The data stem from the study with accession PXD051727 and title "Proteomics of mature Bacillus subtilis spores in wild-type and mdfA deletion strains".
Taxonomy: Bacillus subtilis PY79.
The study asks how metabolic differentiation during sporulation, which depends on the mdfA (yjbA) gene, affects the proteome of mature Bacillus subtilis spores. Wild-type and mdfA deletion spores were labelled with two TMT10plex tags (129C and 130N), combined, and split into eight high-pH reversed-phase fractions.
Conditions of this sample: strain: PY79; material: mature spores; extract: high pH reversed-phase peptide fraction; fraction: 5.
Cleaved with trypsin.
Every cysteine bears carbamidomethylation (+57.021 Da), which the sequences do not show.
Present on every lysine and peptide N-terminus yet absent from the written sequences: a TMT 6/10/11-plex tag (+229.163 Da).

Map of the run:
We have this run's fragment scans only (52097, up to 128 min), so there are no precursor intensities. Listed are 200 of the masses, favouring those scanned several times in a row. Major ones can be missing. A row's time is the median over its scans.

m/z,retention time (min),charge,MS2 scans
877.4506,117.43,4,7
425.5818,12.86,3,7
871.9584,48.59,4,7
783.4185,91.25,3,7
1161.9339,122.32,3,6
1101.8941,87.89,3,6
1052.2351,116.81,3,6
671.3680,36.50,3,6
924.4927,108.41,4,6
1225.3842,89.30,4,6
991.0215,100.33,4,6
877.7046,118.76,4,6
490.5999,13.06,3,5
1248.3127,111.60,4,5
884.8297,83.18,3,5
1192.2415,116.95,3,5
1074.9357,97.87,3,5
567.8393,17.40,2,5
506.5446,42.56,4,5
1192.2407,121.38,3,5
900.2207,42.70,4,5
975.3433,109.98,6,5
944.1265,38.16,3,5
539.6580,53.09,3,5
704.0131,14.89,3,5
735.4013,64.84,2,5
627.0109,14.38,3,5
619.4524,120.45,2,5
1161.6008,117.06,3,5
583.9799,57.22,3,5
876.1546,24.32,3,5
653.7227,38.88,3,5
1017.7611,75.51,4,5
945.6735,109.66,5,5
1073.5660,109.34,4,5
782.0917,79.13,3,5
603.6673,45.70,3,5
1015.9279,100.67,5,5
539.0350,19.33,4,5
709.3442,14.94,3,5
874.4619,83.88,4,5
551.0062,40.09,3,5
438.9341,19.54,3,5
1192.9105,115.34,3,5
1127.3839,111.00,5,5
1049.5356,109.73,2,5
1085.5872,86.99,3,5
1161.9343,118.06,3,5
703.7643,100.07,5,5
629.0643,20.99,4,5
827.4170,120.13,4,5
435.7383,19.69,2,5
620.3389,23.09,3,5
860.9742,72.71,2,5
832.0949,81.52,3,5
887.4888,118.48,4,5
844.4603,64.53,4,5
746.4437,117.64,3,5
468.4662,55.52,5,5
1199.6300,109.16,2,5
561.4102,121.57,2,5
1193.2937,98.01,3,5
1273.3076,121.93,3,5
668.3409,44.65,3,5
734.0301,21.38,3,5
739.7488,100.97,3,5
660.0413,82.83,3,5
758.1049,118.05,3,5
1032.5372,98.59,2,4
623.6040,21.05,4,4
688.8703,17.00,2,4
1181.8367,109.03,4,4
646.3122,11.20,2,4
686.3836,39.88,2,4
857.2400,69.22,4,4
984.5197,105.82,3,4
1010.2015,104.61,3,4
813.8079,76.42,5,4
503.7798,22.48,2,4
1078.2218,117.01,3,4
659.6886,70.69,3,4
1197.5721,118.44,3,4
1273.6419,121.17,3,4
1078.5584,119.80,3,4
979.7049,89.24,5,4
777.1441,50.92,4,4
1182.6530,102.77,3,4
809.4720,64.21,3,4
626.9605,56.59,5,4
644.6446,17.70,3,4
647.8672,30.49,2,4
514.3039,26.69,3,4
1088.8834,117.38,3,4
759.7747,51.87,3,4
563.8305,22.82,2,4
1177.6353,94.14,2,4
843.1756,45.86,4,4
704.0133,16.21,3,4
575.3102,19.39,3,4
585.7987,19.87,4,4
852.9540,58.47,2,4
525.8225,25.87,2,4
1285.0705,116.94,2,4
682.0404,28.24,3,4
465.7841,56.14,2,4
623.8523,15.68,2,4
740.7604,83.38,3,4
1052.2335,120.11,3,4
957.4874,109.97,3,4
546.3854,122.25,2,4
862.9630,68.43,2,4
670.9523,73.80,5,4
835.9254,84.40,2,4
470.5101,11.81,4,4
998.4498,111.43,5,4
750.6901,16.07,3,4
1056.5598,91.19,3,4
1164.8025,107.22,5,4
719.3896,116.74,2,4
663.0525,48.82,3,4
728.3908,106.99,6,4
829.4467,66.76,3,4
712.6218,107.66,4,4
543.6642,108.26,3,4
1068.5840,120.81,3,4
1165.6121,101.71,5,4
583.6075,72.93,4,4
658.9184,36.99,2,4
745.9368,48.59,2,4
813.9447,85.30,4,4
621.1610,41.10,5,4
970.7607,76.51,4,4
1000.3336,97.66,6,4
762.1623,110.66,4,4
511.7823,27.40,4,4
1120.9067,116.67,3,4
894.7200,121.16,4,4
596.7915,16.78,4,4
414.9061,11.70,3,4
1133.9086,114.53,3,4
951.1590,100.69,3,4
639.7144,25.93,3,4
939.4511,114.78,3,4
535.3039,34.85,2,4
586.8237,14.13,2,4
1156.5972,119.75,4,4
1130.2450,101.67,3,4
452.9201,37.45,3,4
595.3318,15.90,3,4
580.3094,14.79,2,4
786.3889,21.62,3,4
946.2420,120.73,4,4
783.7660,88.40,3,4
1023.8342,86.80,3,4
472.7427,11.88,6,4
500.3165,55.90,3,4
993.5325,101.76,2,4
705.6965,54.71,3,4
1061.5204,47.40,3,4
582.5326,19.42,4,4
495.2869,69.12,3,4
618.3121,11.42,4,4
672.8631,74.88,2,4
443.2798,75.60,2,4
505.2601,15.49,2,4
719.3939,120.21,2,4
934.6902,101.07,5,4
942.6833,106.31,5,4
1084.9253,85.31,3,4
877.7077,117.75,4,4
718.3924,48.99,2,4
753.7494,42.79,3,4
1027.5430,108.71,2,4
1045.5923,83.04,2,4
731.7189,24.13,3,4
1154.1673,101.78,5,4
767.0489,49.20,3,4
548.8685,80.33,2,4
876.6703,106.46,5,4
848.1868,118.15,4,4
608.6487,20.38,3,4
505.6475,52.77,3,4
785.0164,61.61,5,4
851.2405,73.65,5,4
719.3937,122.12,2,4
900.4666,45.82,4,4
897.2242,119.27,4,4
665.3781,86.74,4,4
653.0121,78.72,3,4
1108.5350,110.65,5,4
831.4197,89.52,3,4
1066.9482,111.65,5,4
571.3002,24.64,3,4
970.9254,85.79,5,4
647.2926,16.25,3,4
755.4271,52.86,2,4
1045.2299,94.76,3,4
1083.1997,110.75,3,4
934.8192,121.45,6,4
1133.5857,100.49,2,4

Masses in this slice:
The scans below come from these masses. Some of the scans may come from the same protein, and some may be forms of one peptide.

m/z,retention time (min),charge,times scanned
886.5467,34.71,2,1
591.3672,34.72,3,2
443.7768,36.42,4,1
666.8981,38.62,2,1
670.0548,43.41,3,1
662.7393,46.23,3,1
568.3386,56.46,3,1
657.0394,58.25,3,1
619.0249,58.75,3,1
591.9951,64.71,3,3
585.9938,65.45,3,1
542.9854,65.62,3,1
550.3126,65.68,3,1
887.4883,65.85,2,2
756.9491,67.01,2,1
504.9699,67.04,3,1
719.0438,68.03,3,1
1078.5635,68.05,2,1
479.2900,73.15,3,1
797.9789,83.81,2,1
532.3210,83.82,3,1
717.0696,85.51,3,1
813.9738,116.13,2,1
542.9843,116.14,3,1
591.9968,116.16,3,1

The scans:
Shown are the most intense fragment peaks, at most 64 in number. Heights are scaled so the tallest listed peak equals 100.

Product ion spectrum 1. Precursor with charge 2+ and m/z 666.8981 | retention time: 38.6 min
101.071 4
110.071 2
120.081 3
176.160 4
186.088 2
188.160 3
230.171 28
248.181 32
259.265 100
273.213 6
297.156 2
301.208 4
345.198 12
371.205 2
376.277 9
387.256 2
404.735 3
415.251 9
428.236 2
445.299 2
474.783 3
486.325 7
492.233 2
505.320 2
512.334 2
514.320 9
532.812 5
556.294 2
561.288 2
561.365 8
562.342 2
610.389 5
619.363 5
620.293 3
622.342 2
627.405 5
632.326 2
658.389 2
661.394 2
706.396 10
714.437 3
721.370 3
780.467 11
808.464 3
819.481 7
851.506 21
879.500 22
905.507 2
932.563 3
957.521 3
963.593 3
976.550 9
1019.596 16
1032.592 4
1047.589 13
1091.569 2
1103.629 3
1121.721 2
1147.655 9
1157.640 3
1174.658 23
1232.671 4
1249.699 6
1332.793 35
Peak annotations: 376.277 (y1 +K), 505.320 (y2 +E), 562.342 (y3 +G), 619.363 (y4 +G), 706.396 (y5 +S), 819.481 (y6 +L), 1032.592 (y8 +NV), 301.208 (b1 +A), 415.251 (b2 +N), 514.320 (b3 +V), 627.405 (b4 +L), 714.437 (b5 +S), 957.521 (b8 +GGE), 273.213 (a1), 387.256 (a2), 486.325 (a3), 658.389 (p-17^2), 1332.793 (p), 230.171 (cleaved tag)
Assignment: ANVLSGGEK 0.99
Protein: Uncharacterized ABC transporter ATP-binding protein YkpA (ykpA, O31716)

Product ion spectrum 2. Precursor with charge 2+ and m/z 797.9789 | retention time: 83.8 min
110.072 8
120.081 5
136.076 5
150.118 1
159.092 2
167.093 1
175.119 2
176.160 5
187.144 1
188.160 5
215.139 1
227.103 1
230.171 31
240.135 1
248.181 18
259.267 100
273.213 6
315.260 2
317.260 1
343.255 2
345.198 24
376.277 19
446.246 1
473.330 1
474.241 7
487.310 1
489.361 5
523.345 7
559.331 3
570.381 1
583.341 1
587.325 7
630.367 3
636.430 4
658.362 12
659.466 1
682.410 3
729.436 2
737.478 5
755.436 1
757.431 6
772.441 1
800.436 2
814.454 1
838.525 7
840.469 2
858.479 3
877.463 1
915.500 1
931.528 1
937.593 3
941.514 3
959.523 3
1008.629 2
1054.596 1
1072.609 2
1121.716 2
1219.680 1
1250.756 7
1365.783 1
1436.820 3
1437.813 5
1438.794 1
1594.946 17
Peak annotations: 376.277 (y1 +K), 523.345 (y2 +F), 636.430 (y3 +L), 737.478 (y4 +T), 838.525 (y5 +T), 937.593 (y6 +V), 1008.629 (y7 +A), 1121.716 (y8 +L), 1250.756 (y9 +E), 345.198 (b1 +N(deam)), 474.241 (b2 +E), 587.325 (b3 +L), 658.362 (b4 +A), 757.431 (b5 +V), 858.479 (b6 +T), 959.523 (b7 +T), 1072.609 (b8 +L), 1219.680 (b9 +F), 840.469 (b6-18), 941.514 (b7-18), 1054.596 (b8-18), 446.246 (a2), 559.331 (a3), 630.367 (a4), 729.436 (a5), 931.528 (a7), 1594.946 (p), 120.081 (F immonium), 230.171 (cleaved tag)
Assignment: N(deam)ELAVTTLFK 0.99
Protein: Uncharacterized ABC transporter ATP-binding protein YkpA (ykpA, O31716)

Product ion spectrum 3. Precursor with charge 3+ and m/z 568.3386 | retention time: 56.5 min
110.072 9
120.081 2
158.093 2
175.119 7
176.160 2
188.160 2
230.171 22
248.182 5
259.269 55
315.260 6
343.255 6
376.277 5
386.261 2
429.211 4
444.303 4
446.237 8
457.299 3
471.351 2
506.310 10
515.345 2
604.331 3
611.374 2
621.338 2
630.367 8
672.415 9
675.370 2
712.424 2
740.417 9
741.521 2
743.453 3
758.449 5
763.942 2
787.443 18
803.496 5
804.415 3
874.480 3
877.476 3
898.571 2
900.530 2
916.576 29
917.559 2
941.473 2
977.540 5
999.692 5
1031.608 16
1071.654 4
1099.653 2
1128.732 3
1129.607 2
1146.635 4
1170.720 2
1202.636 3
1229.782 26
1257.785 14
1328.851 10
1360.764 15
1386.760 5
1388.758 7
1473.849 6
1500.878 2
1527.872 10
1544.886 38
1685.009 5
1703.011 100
Peak annotations: 175.119 (y1 +R), 446.237 (y4 +PSS), 803.496 (y5 +K), 916.576 (y6 +I), 1031.608 (y7 +D), 1146.635 (y8 +D), 630.367 (y9^2 +L), 1360.764 (y10 +T), 343.255 (b1 +I), 444.303 (b2 +T), 672.415 (b4 +LD), 787.443 (b5 +D), 900.530 (b6 +I), 1257.785 (b7 +K), 158.093 (y1-17), 429.211 (y4-17), 898.571 (y6-18), 1129.607 (y8-17), 315.260 (a1), 1703.011 (p), 230.171 (cleaved tag)
Assignment: ITLDDIKPSSR 0.90
Protein: Uncharacterized ABC transporter ATP-binding protein YkpA (ykpA, O31716)

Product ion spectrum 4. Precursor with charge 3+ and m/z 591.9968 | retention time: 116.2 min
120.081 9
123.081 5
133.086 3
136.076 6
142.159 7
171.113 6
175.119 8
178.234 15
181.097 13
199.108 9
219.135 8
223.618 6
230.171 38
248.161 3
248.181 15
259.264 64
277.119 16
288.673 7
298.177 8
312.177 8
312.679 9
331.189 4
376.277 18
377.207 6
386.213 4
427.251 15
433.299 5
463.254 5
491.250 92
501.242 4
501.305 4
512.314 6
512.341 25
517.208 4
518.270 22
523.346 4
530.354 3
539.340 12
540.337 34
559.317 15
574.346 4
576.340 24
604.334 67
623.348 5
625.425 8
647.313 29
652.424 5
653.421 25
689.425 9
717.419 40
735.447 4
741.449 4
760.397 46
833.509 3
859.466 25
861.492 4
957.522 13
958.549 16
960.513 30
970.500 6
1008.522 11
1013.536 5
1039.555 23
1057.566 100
Peak annotations: 175.119 (y1 +R), 518.270 (y4 +QTN), 647.313 (y5 +E), 760.397 (y6 +I), 859.466 (y7 +V), 960.513 (y8 +T), 1057.566 (y9 +P), 377.207 (b1 +M(ox)), 491.250 (b2 +N), 604.334 (b3 +L), 717.419 (b4 +I), 501.242 (y4-17), 1039.555 (y9-18), 427.251 (b2-64), 540.337 (b3-64), 653.421 (b4-64), 463.254 (a2), 576.340 (a3), 689.425 (a4), 171.113 (internal PT-28), 181.097 (internal PT-18), 199.108 (internal PT), 298.177 (internal PTV), 230.171 (cleaved tag)
Assignment: M(ox)NLIPTVIEQTNR 0.99
Protein: ATP-dependent Clp protease proteolytic subunit (clpP, P80244)

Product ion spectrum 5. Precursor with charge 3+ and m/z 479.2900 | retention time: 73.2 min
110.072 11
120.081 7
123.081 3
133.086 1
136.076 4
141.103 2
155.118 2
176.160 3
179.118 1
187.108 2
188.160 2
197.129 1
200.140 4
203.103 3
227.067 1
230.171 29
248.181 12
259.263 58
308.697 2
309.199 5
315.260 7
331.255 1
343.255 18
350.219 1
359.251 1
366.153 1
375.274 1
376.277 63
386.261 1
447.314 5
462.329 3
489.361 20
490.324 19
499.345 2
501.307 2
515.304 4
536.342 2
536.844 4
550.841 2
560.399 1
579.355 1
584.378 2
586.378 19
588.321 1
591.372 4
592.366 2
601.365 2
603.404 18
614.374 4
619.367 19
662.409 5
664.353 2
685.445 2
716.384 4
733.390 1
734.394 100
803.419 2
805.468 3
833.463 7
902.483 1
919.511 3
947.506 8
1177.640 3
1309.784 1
Peak annotations: 376.277 (y1 +K), 489.361 (y2 +I), 603.404 (y3 +N), 343.255 (b1 +L), 490.324 (b2 +F), 619.367 (b3 +E), 734.394 (b4 +D), 833.463 (b5 +V), 947.506 (b6 +N), 359.251 (y1-17), 586.378 (y3-17), 685.445 (y4-17), 716.384 (b4-18), 315.260 (a1), 462.329 (a2), 591.372 (a3), 805.468 (a5), 919.511 (a6), 120.081 (F immonium), 230.171 (cleaved tag)
Assignment: LFEDVNIK 0.99
Protein: Uncharacterized ABC transporter ATP-binding protein YkpA (ykpA, O31716)

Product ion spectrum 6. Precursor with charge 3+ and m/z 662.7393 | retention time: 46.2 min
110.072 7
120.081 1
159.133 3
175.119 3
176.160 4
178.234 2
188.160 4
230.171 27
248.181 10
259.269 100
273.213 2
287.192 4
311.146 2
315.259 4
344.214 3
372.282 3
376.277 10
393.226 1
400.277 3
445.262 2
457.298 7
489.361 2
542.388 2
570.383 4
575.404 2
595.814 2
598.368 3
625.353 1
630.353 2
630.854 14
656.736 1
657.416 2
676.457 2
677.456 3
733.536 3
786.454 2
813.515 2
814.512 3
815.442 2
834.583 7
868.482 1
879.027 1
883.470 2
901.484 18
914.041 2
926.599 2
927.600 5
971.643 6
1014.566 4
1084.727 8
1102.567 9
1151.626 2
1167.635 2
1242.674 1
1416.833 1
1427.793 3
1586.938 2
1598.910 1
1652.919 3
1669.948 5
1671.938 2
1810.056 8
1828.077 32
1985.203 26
Peak annotations: 376.277 (y1 +K), 733.536 (y2 +K), 834.583 (y3 +T), 971.643 (y4 +H), 1084.727 (y5 +L), 287.192 (b1 +G), 400.277 (b2 +L), 457.298 (b3 +G), 570.383 (b4 +I), 657.416 (b5 +S), 786.454 (b6 +E), 901.484 (b7 +D), 1014.566 (b8 +L), 1151.626 (b9 +H), 883.470 (b7-18), 372.282 (a2), 542.388 (a4), 656.736 (p-17^3), 1985.203 (p), 110.072 (H immonium), 230.171 (cleaved tag)
Assignment: GLGISEDLHTKK isolated at M+1 0.99
Protein: Uncharacterized ABC transporter ATP-binding protein YkpA (ykpA, O31716)

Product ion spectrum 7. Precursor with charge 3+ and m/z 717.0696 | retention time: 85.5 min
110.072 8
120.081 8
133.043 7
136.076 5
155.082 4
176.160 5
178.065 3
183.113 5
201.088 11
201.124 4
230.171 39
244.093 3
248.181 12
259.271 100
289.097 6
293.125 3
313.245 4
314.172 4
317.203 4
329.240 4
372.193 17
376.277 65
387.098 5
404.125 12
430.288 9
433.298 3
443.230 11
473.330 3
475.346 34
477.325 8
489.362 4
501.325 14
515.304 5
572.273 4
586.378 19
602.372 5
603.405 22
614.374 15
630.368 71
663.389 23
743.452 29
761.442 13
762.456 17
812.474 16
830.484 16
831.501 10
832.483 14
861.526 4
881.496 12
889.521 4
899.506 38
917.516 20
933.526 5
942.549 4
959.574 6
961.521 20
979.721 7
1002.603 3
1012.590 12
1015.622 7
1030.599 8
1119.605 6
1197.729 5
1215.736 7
Peak annotations: 376.277 (y1 +K), 475.346 (y2 +V), 603.405 (y3 +Q), 959.574 (y6 +QDL), 1119.605 (y7 +C), 317.203 (b1 +S), 430.288 (b2 +L), 501.325 (b3 +A), 630.368 (b4 +E), 743.452 (b5 +I), 830.484 (b6 +S), 917.516 (b7 +S), 1030.599 (b8 +L), 586.378 (y3-17), 942.549 (y6-17), 812.474 (b6-18), 899.506 (b7-18), 1012.590 (b8-18), 473.330 (a3), 602.372 (a4), 889.521 (a7), 1002.603 (a8), 183.113 (internal IS-18), 201.088 (internal AE), 201.124 (internal IS), 244.093 (internal QD), 289.097 (internal CQ), 314.172 (internal LAE), 404.125 (internal CQD), 133.043 (C(cam) immonium), 230.171 (cleaved tag)
Assignment: SLAEISSLCQDLQVK 0.99
Protein: Acetoin utilization protein AcuB (acuB, P39066)

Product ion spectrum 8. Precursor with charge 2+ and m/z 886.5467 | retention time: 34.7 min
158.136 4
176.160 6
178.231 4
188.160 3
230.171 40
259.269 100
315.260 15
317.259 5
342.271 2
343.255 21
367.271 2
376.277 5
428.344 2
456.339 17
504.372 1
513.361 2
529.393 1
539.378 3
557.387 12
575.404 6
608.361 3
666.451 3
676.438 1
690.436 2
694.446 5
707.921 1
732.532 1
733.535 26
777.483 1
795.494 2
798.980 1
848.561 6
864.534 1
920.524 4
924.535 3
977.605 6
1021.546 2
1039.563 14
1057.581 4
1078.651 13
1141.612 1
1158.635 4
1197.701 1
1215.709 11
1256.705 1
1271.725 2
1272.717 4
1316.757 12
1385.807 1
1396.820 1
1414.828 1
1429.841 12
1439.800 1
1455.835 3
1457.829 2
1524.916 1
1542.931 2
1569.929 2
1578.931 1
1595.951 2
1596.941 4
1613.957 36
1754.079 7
Peak annotations: 376.277 (y1 +K), 733.535 (y2 +K), 848.561 (y3 +D), 977.605 (y4 +E), 1078.651 (y5 +T), 1215.709 (y6 +H), 608.361 (y6^2), 1316.757 (y7 +T), 1429.841 (y8 +L), 343.255 (b1 +I), 456.339 (b2 +L), 557.387 (b3 +T), 694.446 (b4 +H), 795.494 (b5 +T), 924.535 (b6 +E), 1039.563 (b7 +D), 1396.820 (b8 +K), 1197.701 (y6-18), 539.378 (b3-18), 676.438 (b4-18), 777.483 (b5-18), 1021.546 (b7-18), 315.260 (a1), 428.344 (a2), 529.393 (a3), 666.451 (a4), 230.171 (cleaved tag)
Assignment: ILTHTEDKK 0.99
Protein: ATP-dependent Clp protease proteolytic subunit (clpP, P80244)

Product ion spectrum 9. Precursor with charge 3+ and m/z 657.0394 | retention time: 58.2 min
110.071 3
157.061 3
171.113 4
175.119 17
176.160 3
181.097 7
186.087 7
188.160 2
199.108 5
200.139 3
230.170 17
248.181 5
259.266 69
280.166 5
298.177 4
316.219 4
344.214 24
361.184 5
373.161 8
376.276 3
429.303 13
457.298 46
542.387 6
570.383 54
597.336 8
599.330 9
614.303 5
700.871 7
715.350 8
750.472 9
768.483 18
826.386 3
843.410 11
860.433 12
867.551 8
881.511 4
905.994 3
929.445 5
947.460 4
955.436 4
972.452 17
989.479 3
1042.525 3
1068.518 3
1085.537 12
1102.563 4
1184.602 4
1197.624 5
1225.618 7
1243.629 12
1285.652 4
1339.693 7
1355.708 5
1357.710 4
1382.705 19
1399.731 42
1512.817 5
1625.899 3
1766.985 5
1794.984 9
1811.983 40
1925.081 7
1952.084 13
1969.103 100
Peak annotations: 175.119 (y1 +R), 361.184 (y3 +GE), 181.097 (y3^2), 860.433 (y7), 989.479 (y8 +E), 1102.563 (y9 +I), 1399.731 (y12 +PTV), 1512.817 (y13 +I), 1625.899 (y14 +L), 344.214 (b1 +N), 457.298 (b2 +L), 570.383 (b3 +I), 768.483 (b5 +PT), 867.551 (b6 +V), 1794.984 (b14), 614.303 (y5-17), 715.350 (y6-17), 843.410 (y7-17), 972.452 (y8-17), 1085.537 (y9-17), 1184.602 (y10-17), 1285.652 (y11-17), 1382.705 (y12-17), 750.472 (b5-18), 316.219 (a1), 429.303 (a2), 542.387 (a3), 1969.103 (p), 171.113 (internal PT-28), 199.108 (internal PT), 280.166 (internal PTV-18), 298.177 (internal PTV), 230.170 (cleaved tag)
Assignment: NLIPTVIEQTNRGER 0.99
Protein: ATP-dependent Clp protease proteolytic subunit (clpP, P80244)

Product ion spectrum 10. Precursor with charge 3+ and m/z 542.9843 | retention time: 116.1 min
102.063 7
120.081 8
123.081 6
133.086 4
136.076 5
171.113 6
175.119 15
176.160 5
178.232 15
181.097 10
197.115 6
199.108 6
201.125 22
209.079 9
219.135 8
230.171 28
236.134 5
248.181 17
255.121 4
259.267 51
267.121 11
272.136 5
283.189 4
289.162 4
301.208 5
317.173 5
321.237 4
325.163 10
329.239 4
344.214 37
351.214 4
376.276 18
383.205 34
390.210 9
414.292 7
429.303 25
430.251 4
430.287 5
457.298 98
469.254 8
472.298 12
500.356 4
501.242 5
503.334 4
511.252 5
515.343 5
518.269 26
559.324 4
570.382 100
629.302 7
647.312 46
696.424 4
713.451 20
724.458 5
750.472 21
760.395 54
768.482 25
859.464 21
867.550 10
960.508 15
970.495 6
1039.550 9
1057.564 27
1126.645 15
Compared with scan 9, this peptide measures about 342.17 Da lighter. The peaks in common include scan 9's b1, b2, b3, b5, b6 and y1. Moved by the same mass: scan 9's y7 to 518.269 (y4 here), y8 to 647.312 (y5 here), y9 to 760.395 (y6 here), y12 to 1057.564 (y9 here).
Peak annotations: 175.119 (y1 +R), 289.162 (y2 +N), 390.210 (y3 +T), 518.269 (y4 +Q), 647.312 (y5 +E), 760.395 (y6 +I), 859.464 (y7 +V), 960.508 (y8 +T), 1057.564 (y9 +P), 344.214 (b1 +N), 457.298 (b2 +L), 570.382 (b3 +I), 768.482 (b5 +PT), 867.550 (b6 +V), 272.136 (y2-17), 501.242 (y4-17), 629.302 (y5-18), 1039.550 (y9-18), 750.472 (b5-18), 429.303 (a2), 171.113 (internal PT-28), 181.097 (internal PT-18), 199.108 (internal PT), 201.125 (internal TV), 230.171 (cleaved tag)
Assignment: NLIPTVIEQTNR 0.99
Protein: ATP-dependent Clp protease proteolytic subunit (clpP, P80244)

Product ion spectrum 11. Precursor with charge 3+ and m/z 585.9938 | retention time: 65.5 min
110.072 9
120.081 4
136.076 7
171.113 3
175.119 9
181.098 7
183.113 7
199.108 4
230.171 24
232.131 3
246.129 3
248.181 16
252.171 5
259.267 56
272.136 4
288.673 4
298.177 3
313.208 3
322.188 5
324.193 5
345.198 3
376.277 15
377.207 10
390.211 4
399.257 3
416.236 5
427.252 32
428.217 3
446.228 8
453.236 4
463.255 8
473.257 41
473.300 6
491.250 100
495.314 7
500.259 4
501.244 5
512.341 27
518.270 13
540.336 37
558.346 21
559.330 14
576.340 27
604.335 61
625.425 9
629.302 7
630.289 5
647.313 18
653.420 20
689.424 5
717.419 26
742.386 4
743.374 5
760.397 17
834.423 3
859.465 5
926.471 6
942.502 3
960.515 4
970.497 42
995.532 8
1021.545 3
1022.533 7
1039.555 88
Against scan 4, this peptide measures about 18.01 Da lighter. Shared peaks include scan 4's b2, b3, b4, y1, y4, y5, y6 and y7. Moved by the same mass: that scan's y8 to 942.502, y9 to 1039.555.
Peak annotations: 175.119 (y1 +R), 390.211 (y3 +TN), 518.270 (y4 +Q), 647.313 (y5 +E), 760.397 (y6 +I), 859.465 (y7 +V), 942.502 (y8 +T(-h2o)), 1039.555 (y9 +P), 377.207 (b1 +M(ox)), 491.250 (b2 +N), 604.335 (b3 +L), 717.419 (b4 +I), 272.136 (y2-17), 500.259 (y4-18), 501.244 (y4-17), 629.302 (y5-18), 630.289 (y5-17), 742.386 (y6-18), 743.374 (y6-17), 1021.545 (y9-18), 1022.533 (y9-17), 427.252 (b2-64), 540.336 (b3-64), 653.420 (b4-64), 463.255 (a2), 576.340 (a3), 689.424 (a4), 181.098 (internal PT(-h2o)), 183.113 (internal T(-h2o)V), 230.171 (cleaved tag)
Assignment: M(ox)NLIPT(-h2o)VIEQTNR 0.75
Protein: ATP-dependent Clp protease proteolytic subunit (clpP, P80244), if the peptide is right

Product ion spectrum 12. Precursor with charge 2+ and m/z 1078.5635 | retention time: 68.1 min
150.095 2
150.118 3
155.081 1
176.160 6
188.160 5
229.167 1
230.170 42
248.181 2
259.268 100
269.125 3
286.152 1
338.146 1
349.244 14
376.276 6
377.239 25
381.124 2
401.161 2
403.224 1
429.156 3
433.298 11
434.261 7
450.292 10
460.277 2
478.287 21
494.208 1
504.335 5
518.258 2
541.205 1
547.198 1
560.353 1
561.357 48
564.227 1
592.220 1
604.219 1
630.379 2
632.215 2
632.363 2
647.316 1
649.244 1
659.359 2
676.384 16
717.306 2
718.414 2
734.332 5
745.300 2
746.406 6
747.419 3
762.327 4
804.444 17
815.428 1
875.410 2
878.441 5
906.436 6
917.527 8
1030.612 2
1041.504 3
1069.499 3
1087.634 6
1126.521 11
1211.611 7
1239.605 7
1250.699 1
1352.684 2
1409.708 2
Peak annotations: 376.276 (y1 +K), 433.298 (y2 +G), 504.335 (y3 +A), 561.357 (y4 +G), 676.384 (y5 +N(deam)), 747.419 (y6 +A), 804.444 (y7 +G), 917.527 (y8 +I), 1030.612 (y9 +L), 1087.634 (y10 +G), 1250.699 (y11 +Y), 377.239 (b1 +F), 478.287 (b2 +T), 632.363 (b4 +PG), 746.406 (b5 +N), 906.436 (b6 +C), 1069.499 (b7 +Y), 1126.521 (b8 +G), 1239.605 (b9 +L), 1352.684 (b10 +I), 1409.708 (b11 +G), 659.359 (y5-17), 460.277 (b2-18), 349.244 (a1), 450.292 (a2), 718.414 (a5), 878.441 (a6), 1041.504 (a7), 1211.611 (a9), 155.081 (internal PG), 269.125 (internal PGN), 381.124 (internal CYG), 429.156 (internal PGNC), 494.208 (internal CYGL), 592.220 (internal PGNCY), 649.244 (internal PGNCYG), 230.170 (cleaved tag)
Assignment: FTPGNCYGLIGAN(deam)GAGK 0.99
Protein: Uncharacterized ABC transporter ATP-binding protein YkpA (ykpA, O31716)

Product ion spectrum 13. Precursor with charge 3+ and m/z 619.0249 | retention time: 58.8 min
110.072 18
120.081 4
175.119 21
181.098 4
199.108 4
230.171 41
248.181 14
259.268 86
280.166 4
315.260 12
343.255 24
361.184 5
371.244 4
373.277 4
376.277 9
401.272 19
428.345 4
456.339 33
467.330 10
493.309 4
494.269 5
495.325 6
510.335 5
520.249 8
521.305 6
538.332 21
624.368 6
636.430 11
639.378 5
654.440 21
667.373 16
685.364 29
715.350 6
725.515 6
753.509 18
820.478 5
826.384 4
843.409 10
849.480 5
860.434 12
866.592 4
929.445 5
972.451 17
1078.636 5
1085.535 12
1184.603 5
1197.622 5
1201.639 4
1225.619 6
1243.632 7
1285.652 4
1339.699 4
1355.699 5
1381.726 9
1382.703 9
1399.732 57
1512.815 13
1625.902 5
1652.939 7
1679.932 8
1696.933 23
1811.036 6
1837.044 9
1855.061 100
Compared with scan 9, the neutral mass is about 114.04 Da lighter. The peaks in common include that scan's y1, y3, y3^2, y7, y12 and y13. Shifted by that mass: that scan's b2 to 343.255 (b1 here), b3 to 456.339 (b2 here), b5 to 654.440 (b4 here), b6 to 753.509 (b5 here).
Peak annotations: 175.119 (y1 +R), 361.184 (y3 +GE), 181.098 (y3^2), 860.434 (y7), 1201.639 (y10 +VIE), 1399.732 (y12 +PT), 1512.815 (y13 +I), 343.255 (b1 +L), 456.339 (b2 +I), 654.440 (b4 +PT), 753.509 (b5 +V), 866.592 (b6 +I), 715.350 (y6-17), 843.409 (y7-17), 972.451 (y8-17), 1085.535 (y9-17), 1184.603 (y10-17), 1285.652 (y11-17), 1381.726 (y12-18), 1382.703 (y12-17), 636.430 (b4-18), 315.260 (a1), 428.345 (a2), 725.515 (a5), 1855.061 (p), 230.171 (cleaved tag)
Assignment: LIPTVIEQTNRGER 0.99
Protein: ATP-dependent Clp protease proteolytic subunit (clpP, P80244)

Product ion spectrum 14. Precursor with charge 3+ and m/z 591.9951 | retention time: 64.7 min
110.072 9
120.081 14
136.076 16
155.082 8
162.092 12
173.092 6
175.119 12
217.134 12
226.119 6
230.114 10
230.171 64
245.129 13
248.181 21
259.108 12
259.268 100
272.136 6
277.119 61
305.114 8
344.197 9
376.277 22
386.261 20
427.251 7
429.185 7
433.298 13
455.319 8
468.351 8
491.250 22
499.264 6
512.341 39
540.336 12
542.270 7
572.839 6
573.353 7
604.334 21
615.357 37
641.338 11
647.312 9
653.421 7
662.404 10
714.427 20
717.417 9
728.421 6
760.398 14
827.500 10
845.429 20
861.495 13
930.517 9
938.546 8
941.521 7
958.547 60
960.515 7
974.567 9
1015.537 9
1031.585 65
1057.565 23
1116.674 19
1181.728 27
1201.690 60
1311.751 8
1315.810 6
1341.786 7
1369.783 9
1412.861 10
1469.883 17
The same precursor as scan 4, but 51 min earlier. Recurring here: scan 4's b2, b3, b4, y1, y5, y6, y8 and y9.
Peak annotations: 175.119 (y1 +R), 647.312 (y5), 760.398 (y6 +I), 960.515 (y8 +TV), 1057.565 (y9 +P), 491.250 (b2 +M(ox)N), 604.334 (b3 +L), 717.417 (b4 +I), 272.136 (y2-17), 427.251 (b2-64), 540.336 (b3-64), 653.421 (b4-64), 230.171 (cleaved tag)
Assignment: M(ox)NLIPTVIEQTNR 0.90
Protein: ATP-dependent Clp protease proteolytic subunit (clpP, P80244)

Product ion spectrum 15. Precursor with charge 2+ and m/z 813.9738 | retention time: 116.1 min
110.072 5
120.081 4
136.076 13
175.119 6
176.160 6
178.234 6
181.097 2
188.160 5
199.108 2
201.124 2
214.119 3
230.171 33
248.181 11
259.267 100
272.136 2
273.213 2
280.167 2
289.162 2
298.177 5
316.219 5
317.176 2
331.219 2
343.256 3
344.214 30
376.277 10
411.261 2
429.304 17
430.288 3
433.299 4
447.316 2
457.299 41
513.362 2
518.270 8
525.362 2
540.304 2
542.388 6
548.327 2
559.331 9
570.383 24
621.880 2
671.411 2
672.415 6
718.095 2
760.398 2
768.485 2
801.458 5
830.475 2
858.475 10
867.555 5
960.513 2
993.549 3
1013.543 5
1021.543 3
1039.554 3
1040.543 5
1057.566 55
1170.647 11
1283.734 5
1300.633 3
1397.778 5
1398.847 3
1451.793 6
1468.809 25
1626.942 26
Same neutral mass as scan 10, at another charge and at about the same time. The peaks in common include scan 10's b5, b6, y1, y2, y4, y6, y8 and y9.
Peak annotations: 175.119 (y1 +R), 289.162 (y2 +N), 518.270 (y4 +QT), 760.398 (y6 +IE), 960.513 (y8 +TV), 1057.566 (y9 +P), 1170.647 (y10 +I), 1283.734 (y11 +L), 344.214 (b1 +N), 457.299 (b2 +L), 570.383 (b3 +I), 768.485 (b5 +PT), 867.555 (b6 +V), 272.136 (y2-17), 1039.554 (y9-18), 1040.543 (y9-17), 316.219 (a1), 429.304 (a2), 542.388 (a3), 1626.942 (p), 280.167 (internal PTV-18), 298.177 (internal PTV), 411.261 (internal IPTV), 540.304 (internal PTVIE), 230.171 (cleaved tag)
Assignment: NLIPTVIEQTNR 0.99
Protein: ATP-dependent Clp protease proteolytic subunit (clpP, P80244)

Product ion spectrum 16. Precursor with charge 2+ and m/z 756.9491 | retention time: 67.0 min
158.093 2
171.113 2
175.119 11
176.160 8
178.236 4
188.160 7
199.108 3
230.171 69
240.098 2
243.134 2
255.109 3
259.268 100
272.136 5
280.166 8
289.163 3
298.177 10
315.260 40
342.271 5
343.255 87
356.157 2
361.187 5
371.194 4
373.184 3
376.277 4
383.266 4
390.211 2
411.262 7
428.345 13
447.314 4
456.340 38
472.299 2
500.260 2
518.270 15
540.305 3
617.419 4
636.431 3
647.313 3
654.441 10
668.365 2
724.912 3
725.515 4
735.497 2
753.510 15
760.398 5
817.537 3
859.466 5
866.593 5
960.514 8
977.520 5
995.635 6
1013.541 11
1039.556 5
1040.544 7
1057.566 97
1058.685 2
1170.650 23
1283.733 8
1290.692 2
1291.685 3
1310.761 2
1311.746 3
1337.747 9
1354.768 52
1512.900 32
Compared with scan 10, this peptide measures about 114.05 Da lighter. The peaks in common include that scan's y2, y3, y4, y5, y6, y7, y8 and y9. Shifted by that mass: that scan's b2 to 343.255 (b1 here), b3 to 456.340 (b2 here), b5 to 654.441 (b4 here), b6 to 753.510 (b5 here).
Peak annotations: 175.119 (y1 +R), 289.163 (y2 +N), 390.211 (y3 +T), 518.270 (y4 +Q), 647.313 (y5 +E), 760.398 (y6 +I), 859.466 (y7 +V), 960.514 (y8 +T), 1057.566 (y9 +P), 1170.650 (y10 +I), 343.255 (b1 +L), 456.340 (b2 +I), 654.441 (b4 +PT), 753.510 (b5 +V), 866.593 (b6 +I), 995.635 (b7 +E), 158.093 (y1-17), 272.136 (y2-17), 373.184 (y3-17), 500.260 (y4-18), 1039.556 (y9-18), 1040.544 (y9-17), 636.431 (b4-18), 735.497 (b5-18), 315.260 (a1), 428.345 (a2), 725.515 (a5), 1512.900 (p), 171.113 (internal PT-28), 199.108 (internal PT), 243.134 (internal IE), 280.166 (internal PTV-18), 298.177 (internal PTV), 371.194 (internal IEQ), 411.262 (internal IPTV), 540.305 (internal PTVIE), 668.365 (internal PTVIEQ), 230.171 (cleaved tag)
Assignment: LIPTVIEQTNR 0.99
Protein: ATP-dependent Clp protease proteolytic subunit (clpP, P80244)

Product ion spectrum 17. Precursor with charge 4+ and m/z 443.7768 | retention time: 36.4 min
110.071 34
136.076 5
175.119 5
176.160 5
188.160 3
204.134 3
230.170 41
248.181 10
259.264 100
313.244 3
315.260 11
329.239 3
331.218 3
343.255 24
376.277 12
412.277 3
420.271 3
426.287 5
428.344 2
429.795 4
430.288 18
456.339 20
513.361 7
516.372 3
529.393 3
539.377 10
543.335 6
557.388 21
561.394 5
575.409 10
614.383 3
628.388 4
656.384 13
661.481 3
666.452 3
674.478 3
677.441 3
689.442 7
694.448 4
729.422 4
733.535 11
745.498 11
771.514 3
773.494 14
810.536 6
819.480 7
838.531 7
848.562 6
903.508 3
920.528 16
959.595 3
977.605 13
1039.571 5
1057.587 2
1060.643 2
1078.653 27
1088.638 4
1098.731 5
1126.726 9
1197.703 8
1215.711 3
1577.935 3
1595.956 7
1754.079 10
The same neutral mass as scan 8, at another charge, but 2 min later. The peaks in common include scan 8's b4, b7, y1, y2, y3, y4, y5 and y6.
Peak annotations: 376.277 (y1 +K), 733.535 (y2 +K), 848.562 (y3 +D), 977.605 (y4 +E), 1078.653 (y5 +T), 1215.711 (y6 +H), 343.255 (b1 +I), 456.339 (b2 +L), 557.388 (b3 +T), 694.448 (b4 +H), 1039.571 (b7 +TED), 959.595 (y4-18), 1060.643 (y5-18), 1197.703 (y6-18), 539.377 (b3-18), 315.260 (a1), 428.344 (a2), 529.393 (a3), 666.452 (a4), 110.071 (H immonium), 230.170 (cleaved tag)
Assignment: ILTHTEDKK 0.99
Protein: ATP-dependent Clp protease proteolytic subunit (clpP, P80244)

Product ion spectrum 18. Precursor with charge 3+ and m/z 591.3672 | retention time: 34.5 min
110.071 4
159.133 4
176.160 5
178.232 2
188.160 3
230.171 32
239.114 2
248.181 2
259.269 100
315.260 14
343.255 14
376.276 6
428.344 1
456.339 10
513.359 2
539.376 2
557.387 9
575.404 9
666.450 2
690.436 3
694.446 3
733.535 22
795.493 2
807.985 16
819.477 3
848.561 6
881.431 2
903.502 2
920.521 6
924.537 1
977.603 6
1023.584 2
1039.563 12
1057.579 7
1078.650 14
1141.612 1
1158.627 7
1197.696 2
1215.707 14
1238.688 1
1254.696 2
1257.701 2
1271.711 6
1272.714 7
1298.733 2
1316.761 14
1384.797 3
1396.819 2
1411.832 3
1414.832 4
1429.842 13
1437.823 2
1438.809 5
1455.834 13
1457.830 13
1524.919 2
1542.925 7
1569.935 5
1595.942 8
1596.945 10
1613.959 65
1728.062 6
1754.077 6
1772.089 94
Same neutral mass as scan 8, in a different charge state and at about the same time. Recurring here: scan 8's y1, y2, y3, y4, y5, y6, y7 and y8.
Peak annotations: 376.276 (y1 +K), 733.535 (y2 +K), 848.561 (y3 +D), 977.603 (y4 +E), 1078.650 (y5 +T), 1215.707 (y6 +H), 1316.761 (y7 +T), 1429.842 (y8 +L), 343.255 (b1 +I), 456.339 (b2 +L), 557.387 (b3 +T), 694.446 (b4 +H), 795.493 (b5 +T), 924.537 (b6 +E), 1039.563 (b7 +D), 1396.819 (b8 +K), 1197.696 (y6-18), 1411.832 (y8-18), 539.376 (b3-18), 315.260 (a1), 428.344 (a2), 666.450 (a4), 1772.089 (p), 110.071 (H immonium), 230.171 (cleaved tag)
Assignment: ILTHTEDKK 0.99
Protein: ATP-dependent Clp protease proteolytic subunit (clpP, P80244)

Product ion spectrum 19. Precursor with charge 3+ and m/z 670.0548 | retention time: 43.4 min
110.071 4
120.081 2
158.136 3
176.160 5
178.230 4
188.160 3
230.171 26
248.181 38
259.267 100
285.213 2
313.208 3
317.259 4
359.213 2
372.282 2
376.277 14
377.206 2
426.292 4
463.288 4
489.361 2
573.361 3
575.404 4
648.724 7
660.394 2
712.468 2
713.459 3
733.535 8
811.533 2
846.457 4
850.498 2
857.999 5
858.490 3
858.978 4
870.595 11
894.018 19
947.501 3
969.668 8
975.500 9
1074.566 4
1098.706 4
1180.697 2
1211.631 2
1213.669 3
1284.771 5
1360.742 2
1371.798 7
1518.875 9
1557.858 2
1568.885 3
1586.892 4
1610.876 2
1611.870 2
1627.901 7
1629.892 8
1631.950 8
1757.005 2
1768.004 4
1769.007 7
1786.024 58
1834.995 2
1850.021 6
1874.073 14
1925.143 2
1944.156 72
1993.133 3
Peak annotations: 376.277 (y1 +K), 733.535 (y2 +K), 870.595 (y3 +H), 969.668 (y4 +V), 1098.706 (y5 +E), 1284.771 (y7 +GE), 1371.798 (y8 +S), 1518.875 (y9 +F), 1631.950 (y10 +L), 377.206 (b1 +M(ox)), 426.292 (b2-64), 573.361 (b3-64), 660.394 (b4-64), 846.457 (b6-64), 975.500 (b7-64), 1074.566 (b8-64), 1211.631 (b9-64), 1568.885 (b10-64), 648.724 (p-64^3), 110.071 (H immonium), 120.081 (F immonium), 230.171 (cleaved tag)
Assignment: M(ox)LFSGEEVHKK 0.90
Protein: Uncharacterized ABC transporter ATP-binding protein YkpA (ykpA, O31716)

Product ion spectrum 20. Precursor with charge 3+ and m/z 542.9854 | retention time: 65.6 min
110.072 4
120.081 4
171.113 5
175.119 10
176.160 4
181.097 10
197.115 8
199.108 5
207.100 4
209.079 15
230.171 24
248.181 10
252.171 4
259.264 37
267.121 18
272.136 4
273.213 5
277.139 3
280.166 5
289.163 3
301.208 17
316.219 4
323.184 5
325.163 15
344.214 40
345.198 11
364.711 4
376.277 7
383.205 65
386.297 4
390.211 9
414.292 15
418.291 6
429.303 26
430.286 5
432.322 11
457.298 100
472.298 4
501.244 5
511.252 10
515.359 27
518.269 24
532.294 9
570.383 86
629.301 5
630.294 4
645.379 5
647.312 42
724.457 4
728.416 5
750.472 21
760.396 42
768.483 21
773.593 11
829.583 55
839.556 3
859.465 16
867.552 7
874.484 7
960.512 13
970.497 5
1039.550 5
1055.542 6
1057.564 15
Same neutral mass as scan 15, at another charge, but 51 min earlier. The peaks in common include that scan's b5, b6, y1, y2, y4, y6, y8 and y9.
Peak annotations: 175.119 (y1 +R), 289.163 (y2 +N), 390.211 (y3 +T), 518.269 (y4 +Q), 647.312 (y5 +E), 760.396 (y6 +I), 859.465 (y7 +V), 960.512 (y8 +T), 1057.564 (y9 +P), 344.214 (b1 +N), 457.298 (b2 +L), 570.383 (b3 +I), 768.483 (b5 +PT), 867.552 (b6 +V), 272.136 (y2-17), 501.244 (y4-17), 629.301 (y5-18), 1039.550 (y9-18), 750.472 (b5-18), 316.219 (a1), 429.303 (a2), 839.556 (a6), 171.113 (internal PT-28), 181.097 (internal PT-18), 199.108 (internal PT), 230.171 (cleaved tag)
Assignment: NLIPTVIEQTNR 0.99
Protein: ATP-dependent Clp protease proteolytic subunit (clpP, P80244)

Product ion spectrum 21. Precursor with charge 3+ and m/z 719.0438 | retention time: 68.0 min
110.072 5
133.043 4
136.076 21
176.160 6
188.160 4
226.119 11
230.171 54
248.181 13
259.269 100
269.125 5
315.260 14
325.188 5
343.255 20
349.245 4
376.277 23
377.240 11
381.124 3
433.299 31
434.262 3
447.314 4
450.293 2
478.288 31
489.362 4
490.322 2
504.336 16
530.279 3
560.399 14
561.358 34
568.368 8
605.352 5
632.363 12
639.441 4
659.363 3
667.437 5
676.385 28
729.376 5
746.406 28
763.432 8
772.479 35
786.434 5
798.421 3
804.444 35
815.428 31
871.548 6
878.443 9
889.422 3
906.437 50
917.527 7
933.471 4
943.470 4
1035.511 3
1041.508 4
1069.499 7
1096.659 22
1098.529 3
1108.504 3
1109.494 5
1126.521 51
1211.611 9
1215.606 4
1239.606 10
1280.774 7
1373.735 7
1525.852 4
Against scan 12, the neutral mass is about 1.00 Da lighter. Shared peaks include that scan's b6, b7, b8, b9, y1, y2, y3 and y4.
Peak annotations: 376.277 (y1 +K), 433.299 (y2 +G), 504.336 (y3 +A), 561.358 (y4 +G), 377.240 (b1 +F), 478.288 (b2 +T), 632.363 (b4 +PG), 746.406 (b5 +N), 906.437 (b6 +C), 1069.499 (b7 +Y), 1126.521 (b8 +G), 1239.606 (b9 +L), 786.434 (y7-17), 729.376 (b5-17), 1108.504 (b8-18), 1109.494 (b8-17), 349.245 (a1), 450.293 (a2), 878.443 (a6), 1041.508 (a7), 1098.529 (a8), 1211.611 (a9), 269.125 (internal PGN), 381.124 (internal CYG), 133.043 (C(cam) immonium), 136.076 (Y immonium), 230.171 (cleaved tag)
Assignment: FTPGNCYGLIGANGAGK 0.90
Protein: Uncharacterized ABC transporter ATP-binding protein YkpA (ykpA, O31716)

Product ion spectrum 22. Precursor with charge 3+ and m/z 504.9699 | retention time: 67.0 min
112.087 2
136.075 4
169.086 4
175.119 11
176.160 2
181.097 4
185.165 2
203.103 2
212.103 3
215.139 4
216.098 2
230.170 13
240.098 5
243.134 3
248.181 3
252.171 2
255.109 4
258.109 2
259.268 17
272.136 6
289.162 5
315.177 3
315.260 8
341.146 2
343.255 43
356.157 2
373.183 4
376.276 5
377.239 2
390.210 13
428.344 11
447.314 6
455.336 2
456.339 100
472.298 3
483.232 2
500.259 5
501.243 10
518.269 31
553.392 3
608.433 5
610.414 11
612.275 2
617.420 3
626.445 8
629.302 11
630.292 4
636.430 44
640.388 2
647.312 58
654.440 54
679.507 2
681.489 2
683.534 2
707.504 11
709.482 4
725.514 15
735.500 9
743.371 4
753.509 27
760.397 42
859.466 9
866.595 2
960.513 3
The same neutral mass as scan 16, at another charge and at about the same time. Shared peaks include scan 16's y1, y2, y3, y4, y5, y6, y7 and y8.
Peak annotations: 175.119 (y1 +R), 289.162 (y2 +N), 390.210 (y3 +T), 518.269 (y4 +Q), 647.312 (y5 +E), 760.397 (y6 +I), 859.466 (y7 +V), 960.513 (y8 +T), 343.255 (b1 +L), 456.339 (b2 +I), 553.392 (b3 +P), 654.440 (b4 +T), 753.509 (b5 +V), 866.595 (b6 +I), 272.136 (y2-17), 373.183 (y3-17), 500.259 (y4-18), 501.243 (y4-17), 629.302 (y5-18), 743.371 (y6-17), 636.430 (b4-18), 735.500 (b5-18), 315.260 (a1), 428.344 (a2), 626.445 (a4), 725.514 (a5), 215.139 (internal IE-28), 216.098 (internal TN), 240.098 (internal EQ-18), 243.134 (internal IE), 258.109 (internal EQ), 112.087 (R-17 immonium), 230.170 (cleaved tag)
Assignment: LIPTVIEQTNR 0.99
Protein: ATP-dependent Clp protease proteolytic subunit (clpP, P80244)

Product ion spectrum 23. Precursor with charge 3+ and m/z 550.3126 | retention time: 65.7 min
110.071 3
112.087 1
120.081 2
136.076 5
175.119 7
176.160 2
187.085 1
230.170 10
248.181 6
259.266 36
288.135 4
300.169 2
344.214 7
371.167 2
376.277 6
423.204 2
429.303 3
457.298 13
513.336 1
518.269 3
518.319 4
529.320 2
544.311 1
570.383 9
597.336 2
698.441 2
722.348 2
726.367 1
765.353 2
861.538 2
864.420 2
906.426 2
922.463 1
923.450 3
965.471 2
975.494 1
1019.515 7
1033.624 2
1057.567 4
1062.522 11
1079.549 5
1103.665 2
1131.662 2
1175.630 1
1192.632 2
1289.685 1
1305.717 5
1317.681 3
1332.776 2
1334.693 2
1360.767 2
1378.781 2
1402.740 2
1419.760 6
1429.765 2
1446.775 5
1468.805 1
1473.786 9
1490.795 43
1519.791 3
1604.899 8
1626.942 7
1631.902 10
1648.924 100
Compared with scan 20, the neutral mass is about 21.98 Da heavier. Recurring here: scan 20's b1, b2, b3, y1 and y4. Shifted by that mass: scan 20's y9 to 1079.549.
Peak annotations: 175.119 (y1 +R), 518.269 (y4 +QTN), 1079.549 (y9), 1192.632 (y10 +I), 1305.717 (y11 +L), 344.214 (b1 +N), 457.298 (b2 +L), 570.383 (b3 +I), 1131.662 (b8), 1360.767 (b10 +QT), 765.353 (y6-17), 864.420 (y7-17), 965.471 (y8-17), 1062.522 (y9-17), 429.303 (a2), 1103.665 (a8), 1332.776 (a10), 544.311 (p-18^3), 1648.924 (p), 112.087 (R-17 immonium), 230.170 (cleaved tag)
Assignment: NLIPTVIEQTNR with a sodium ion in place of a proton (+21.982 Da); the site is not settled 0.90
Protein: ATP-dependent Clp protease proteolytic subunit (clpP, P80244)

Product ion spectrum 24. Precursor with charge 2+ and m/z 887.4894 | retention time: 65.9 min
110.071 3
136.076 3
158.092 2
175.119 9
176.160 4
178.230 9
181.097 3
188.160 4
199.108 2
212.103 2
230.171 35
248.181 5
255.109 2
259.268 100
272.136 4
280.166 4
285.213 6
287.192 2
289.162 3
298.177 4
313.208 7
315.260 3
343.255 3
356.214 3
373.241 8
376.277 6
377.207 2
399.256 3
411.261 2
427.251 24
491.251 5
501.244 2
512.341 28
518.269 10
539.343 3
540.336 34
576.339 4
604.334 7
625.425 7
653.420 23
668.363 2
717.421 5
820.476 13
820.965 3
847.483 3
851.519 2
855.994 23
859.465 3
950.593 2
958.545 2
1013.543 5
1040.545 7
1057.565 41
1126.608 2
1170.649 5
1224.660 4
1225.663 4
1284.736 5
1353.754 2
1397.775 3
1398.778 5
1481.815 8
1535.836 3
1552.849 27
Same neutral mass as scan 14, in a different charge state. Recurring here: that scan's b2, b3, b4, y1 and y9.
Peak annotations: 175.119 (y1 +R), 289.162 (y2 +N), 518.269 (y4 +QT), 859.465 (y7 +VIE), 1057.565 (y9 +PT), 1170.649 (y10 +I), 1397.775 (y12 +NL), 377.207 (b1 +M(ox)), 491.251 (b2 +N), 604.334 (b3 +L), 717.421 (b4 +I), 158.092 (y1-17), 272.136 (y2-17), 501.244 (y4-17), 1040.545 (y9-17), 427.251 (b2-64), 540.336 (b3-64), 653.420 (b4-64), 851.519 (b6-64), 950.593 (b7-64), 576.339 (a3), 230.171 (cleaved tag), 1398.778 (y12 isotope)
Assignment: M(ox)NLIPTVIEQTNR 0.99
Protein: ATP-dependent Clp protease proteolytic subunit (clpP, P80244)

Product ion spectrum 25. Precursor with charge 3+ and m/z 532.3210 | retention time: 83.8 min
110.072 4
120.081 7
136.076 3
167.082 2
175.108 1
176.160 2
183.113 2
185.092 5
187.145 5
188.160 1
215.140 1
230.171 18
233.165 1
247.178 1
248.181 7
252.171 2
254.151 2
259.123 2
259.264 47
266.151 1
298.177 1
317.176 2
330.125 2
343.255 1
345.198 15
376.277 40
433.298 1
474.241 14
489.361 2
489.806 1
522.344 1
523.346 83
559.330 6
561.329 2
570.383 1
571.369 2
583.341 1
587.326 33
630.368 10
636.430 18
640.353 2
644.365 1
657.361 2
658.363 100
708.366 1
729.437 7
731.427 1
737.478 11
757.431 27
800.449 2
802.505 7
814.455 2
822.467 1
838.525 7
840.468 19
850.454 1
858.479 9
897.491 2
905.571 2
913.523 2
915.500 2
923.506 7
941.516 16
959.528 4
Same neutral mass as scan 2, at another charge and at about the same time. Shared peaks include scan 2's b5, b6, b7, y1, y2, y3, y4 and y5.
Peak annotations: 376.277 (y1 +K), 523.346 (y2 +F), 636.430 (y3 +L), 737.478 (y4 +T), 838.525 (y5 +T), 345.198 (b1 +N(deam)), 474.241 (b2 +E), 587.326 (b3 +L), 658.363 (b4 +A), 757.431 (b5 +V), 858.479 (b6 +T), 959.528 (b7 +T), 640.353 (b4-18), 840.468 (b6-18), 941.516 (b7-18), 559.330 (a3), 630.368 (a4), 729.437 (a5), 187.145 (internal TL-28), 215.140 (internal TL), 120.081 (F immonium), 230.171 (cleaved tag)
Assignment: N(deam)ELAVTTLFK 0.99
Protein: Uncharacterized ABC transporter ATP-binding protein YkpA (ykpA, O31716)

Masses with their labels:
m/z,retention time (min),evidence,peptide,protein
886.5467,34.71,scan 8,ILTHTEDKK,clpP
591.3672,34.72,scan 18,ILTHTEDKK,clpP
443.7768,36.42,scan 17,ILTHTEDKK,clpP
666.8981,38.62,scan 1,ANVLSGGEK,ykpA
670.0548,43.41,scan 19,M(ox)LFSGEEVHKK,ykpA
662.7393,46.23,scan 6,GLGISEDLHTKK isolated at M+1,ykpA
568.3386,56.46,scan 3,ITLDDIKPSSR,ykpA
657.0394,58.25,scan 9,NLIPTVIEQTNRGER,clpP
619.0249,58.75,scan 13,LIPTVIEQTNRGER,clpP
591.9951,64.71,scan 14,M(ox)NLIPTVIEQTNR,clpP
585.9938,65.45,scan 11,M(ox)NLIPT(-h2o)VIEQTNR (uncertain),"clpP, if the peptide is right"
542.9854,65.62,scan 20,NLIPTVIEQTNR,clpP
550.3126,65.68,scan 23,"NLIPTVIEQTNR and a sodium ion in place of a proton (+21.982 Da), position not fixed by the fragments",clpP
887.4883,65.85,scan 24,M(ox)NLIPTVIEQTNR,clpP
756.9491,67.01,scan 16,LIPTVIEQTNR,clpP
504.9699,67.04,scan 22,LIPTVIEQTNR,clpP
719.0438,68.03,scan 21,FTPGNCYGLIGANGAGK,ykpA
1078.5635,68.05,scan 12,FTPGNCYGLIGAN(deam)GAGK,ykpA
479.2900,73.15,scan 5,LFEDVNIK,ykpA
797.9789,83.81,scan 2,N(deam)ELAVTTLFK,ykpA
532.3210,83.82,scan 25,N(deam)ELAVTTLFK,ykpA
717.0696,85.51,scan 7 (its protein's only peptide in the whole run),SLAEISSLCQDLQVK,acuB (rests on one peptide)
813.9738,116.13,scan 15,NLIPTVIEQTNR,clpP
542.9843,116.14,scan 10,NLIPTVIEQTNR,clpP
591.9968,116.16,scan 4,M(ox)NLIPTVIEQTNR,clpP

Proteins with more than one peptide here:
- Scans 1, 2, 3, 5, 6, 12, 19, 21 and 25: 7 peptides of Uncharacterized ABC transporter ATP-binding protein YkpA (ykpA, O31716). These scans cover residues 16-40, 141-152, 292-302, 354-363 and 426-445 of its 540 residues.
- Scans 4, 8, 9, 10, 13, 14, 15, 16, 17, 18, 20, 22, 23 and 24: 6 peptides of ATP-dependent Clp protease proteolytic subunit (clpP, P80244). These scans cover residues 1-16 and 189-197 of its 197 residues. Scan 11 may belong here too.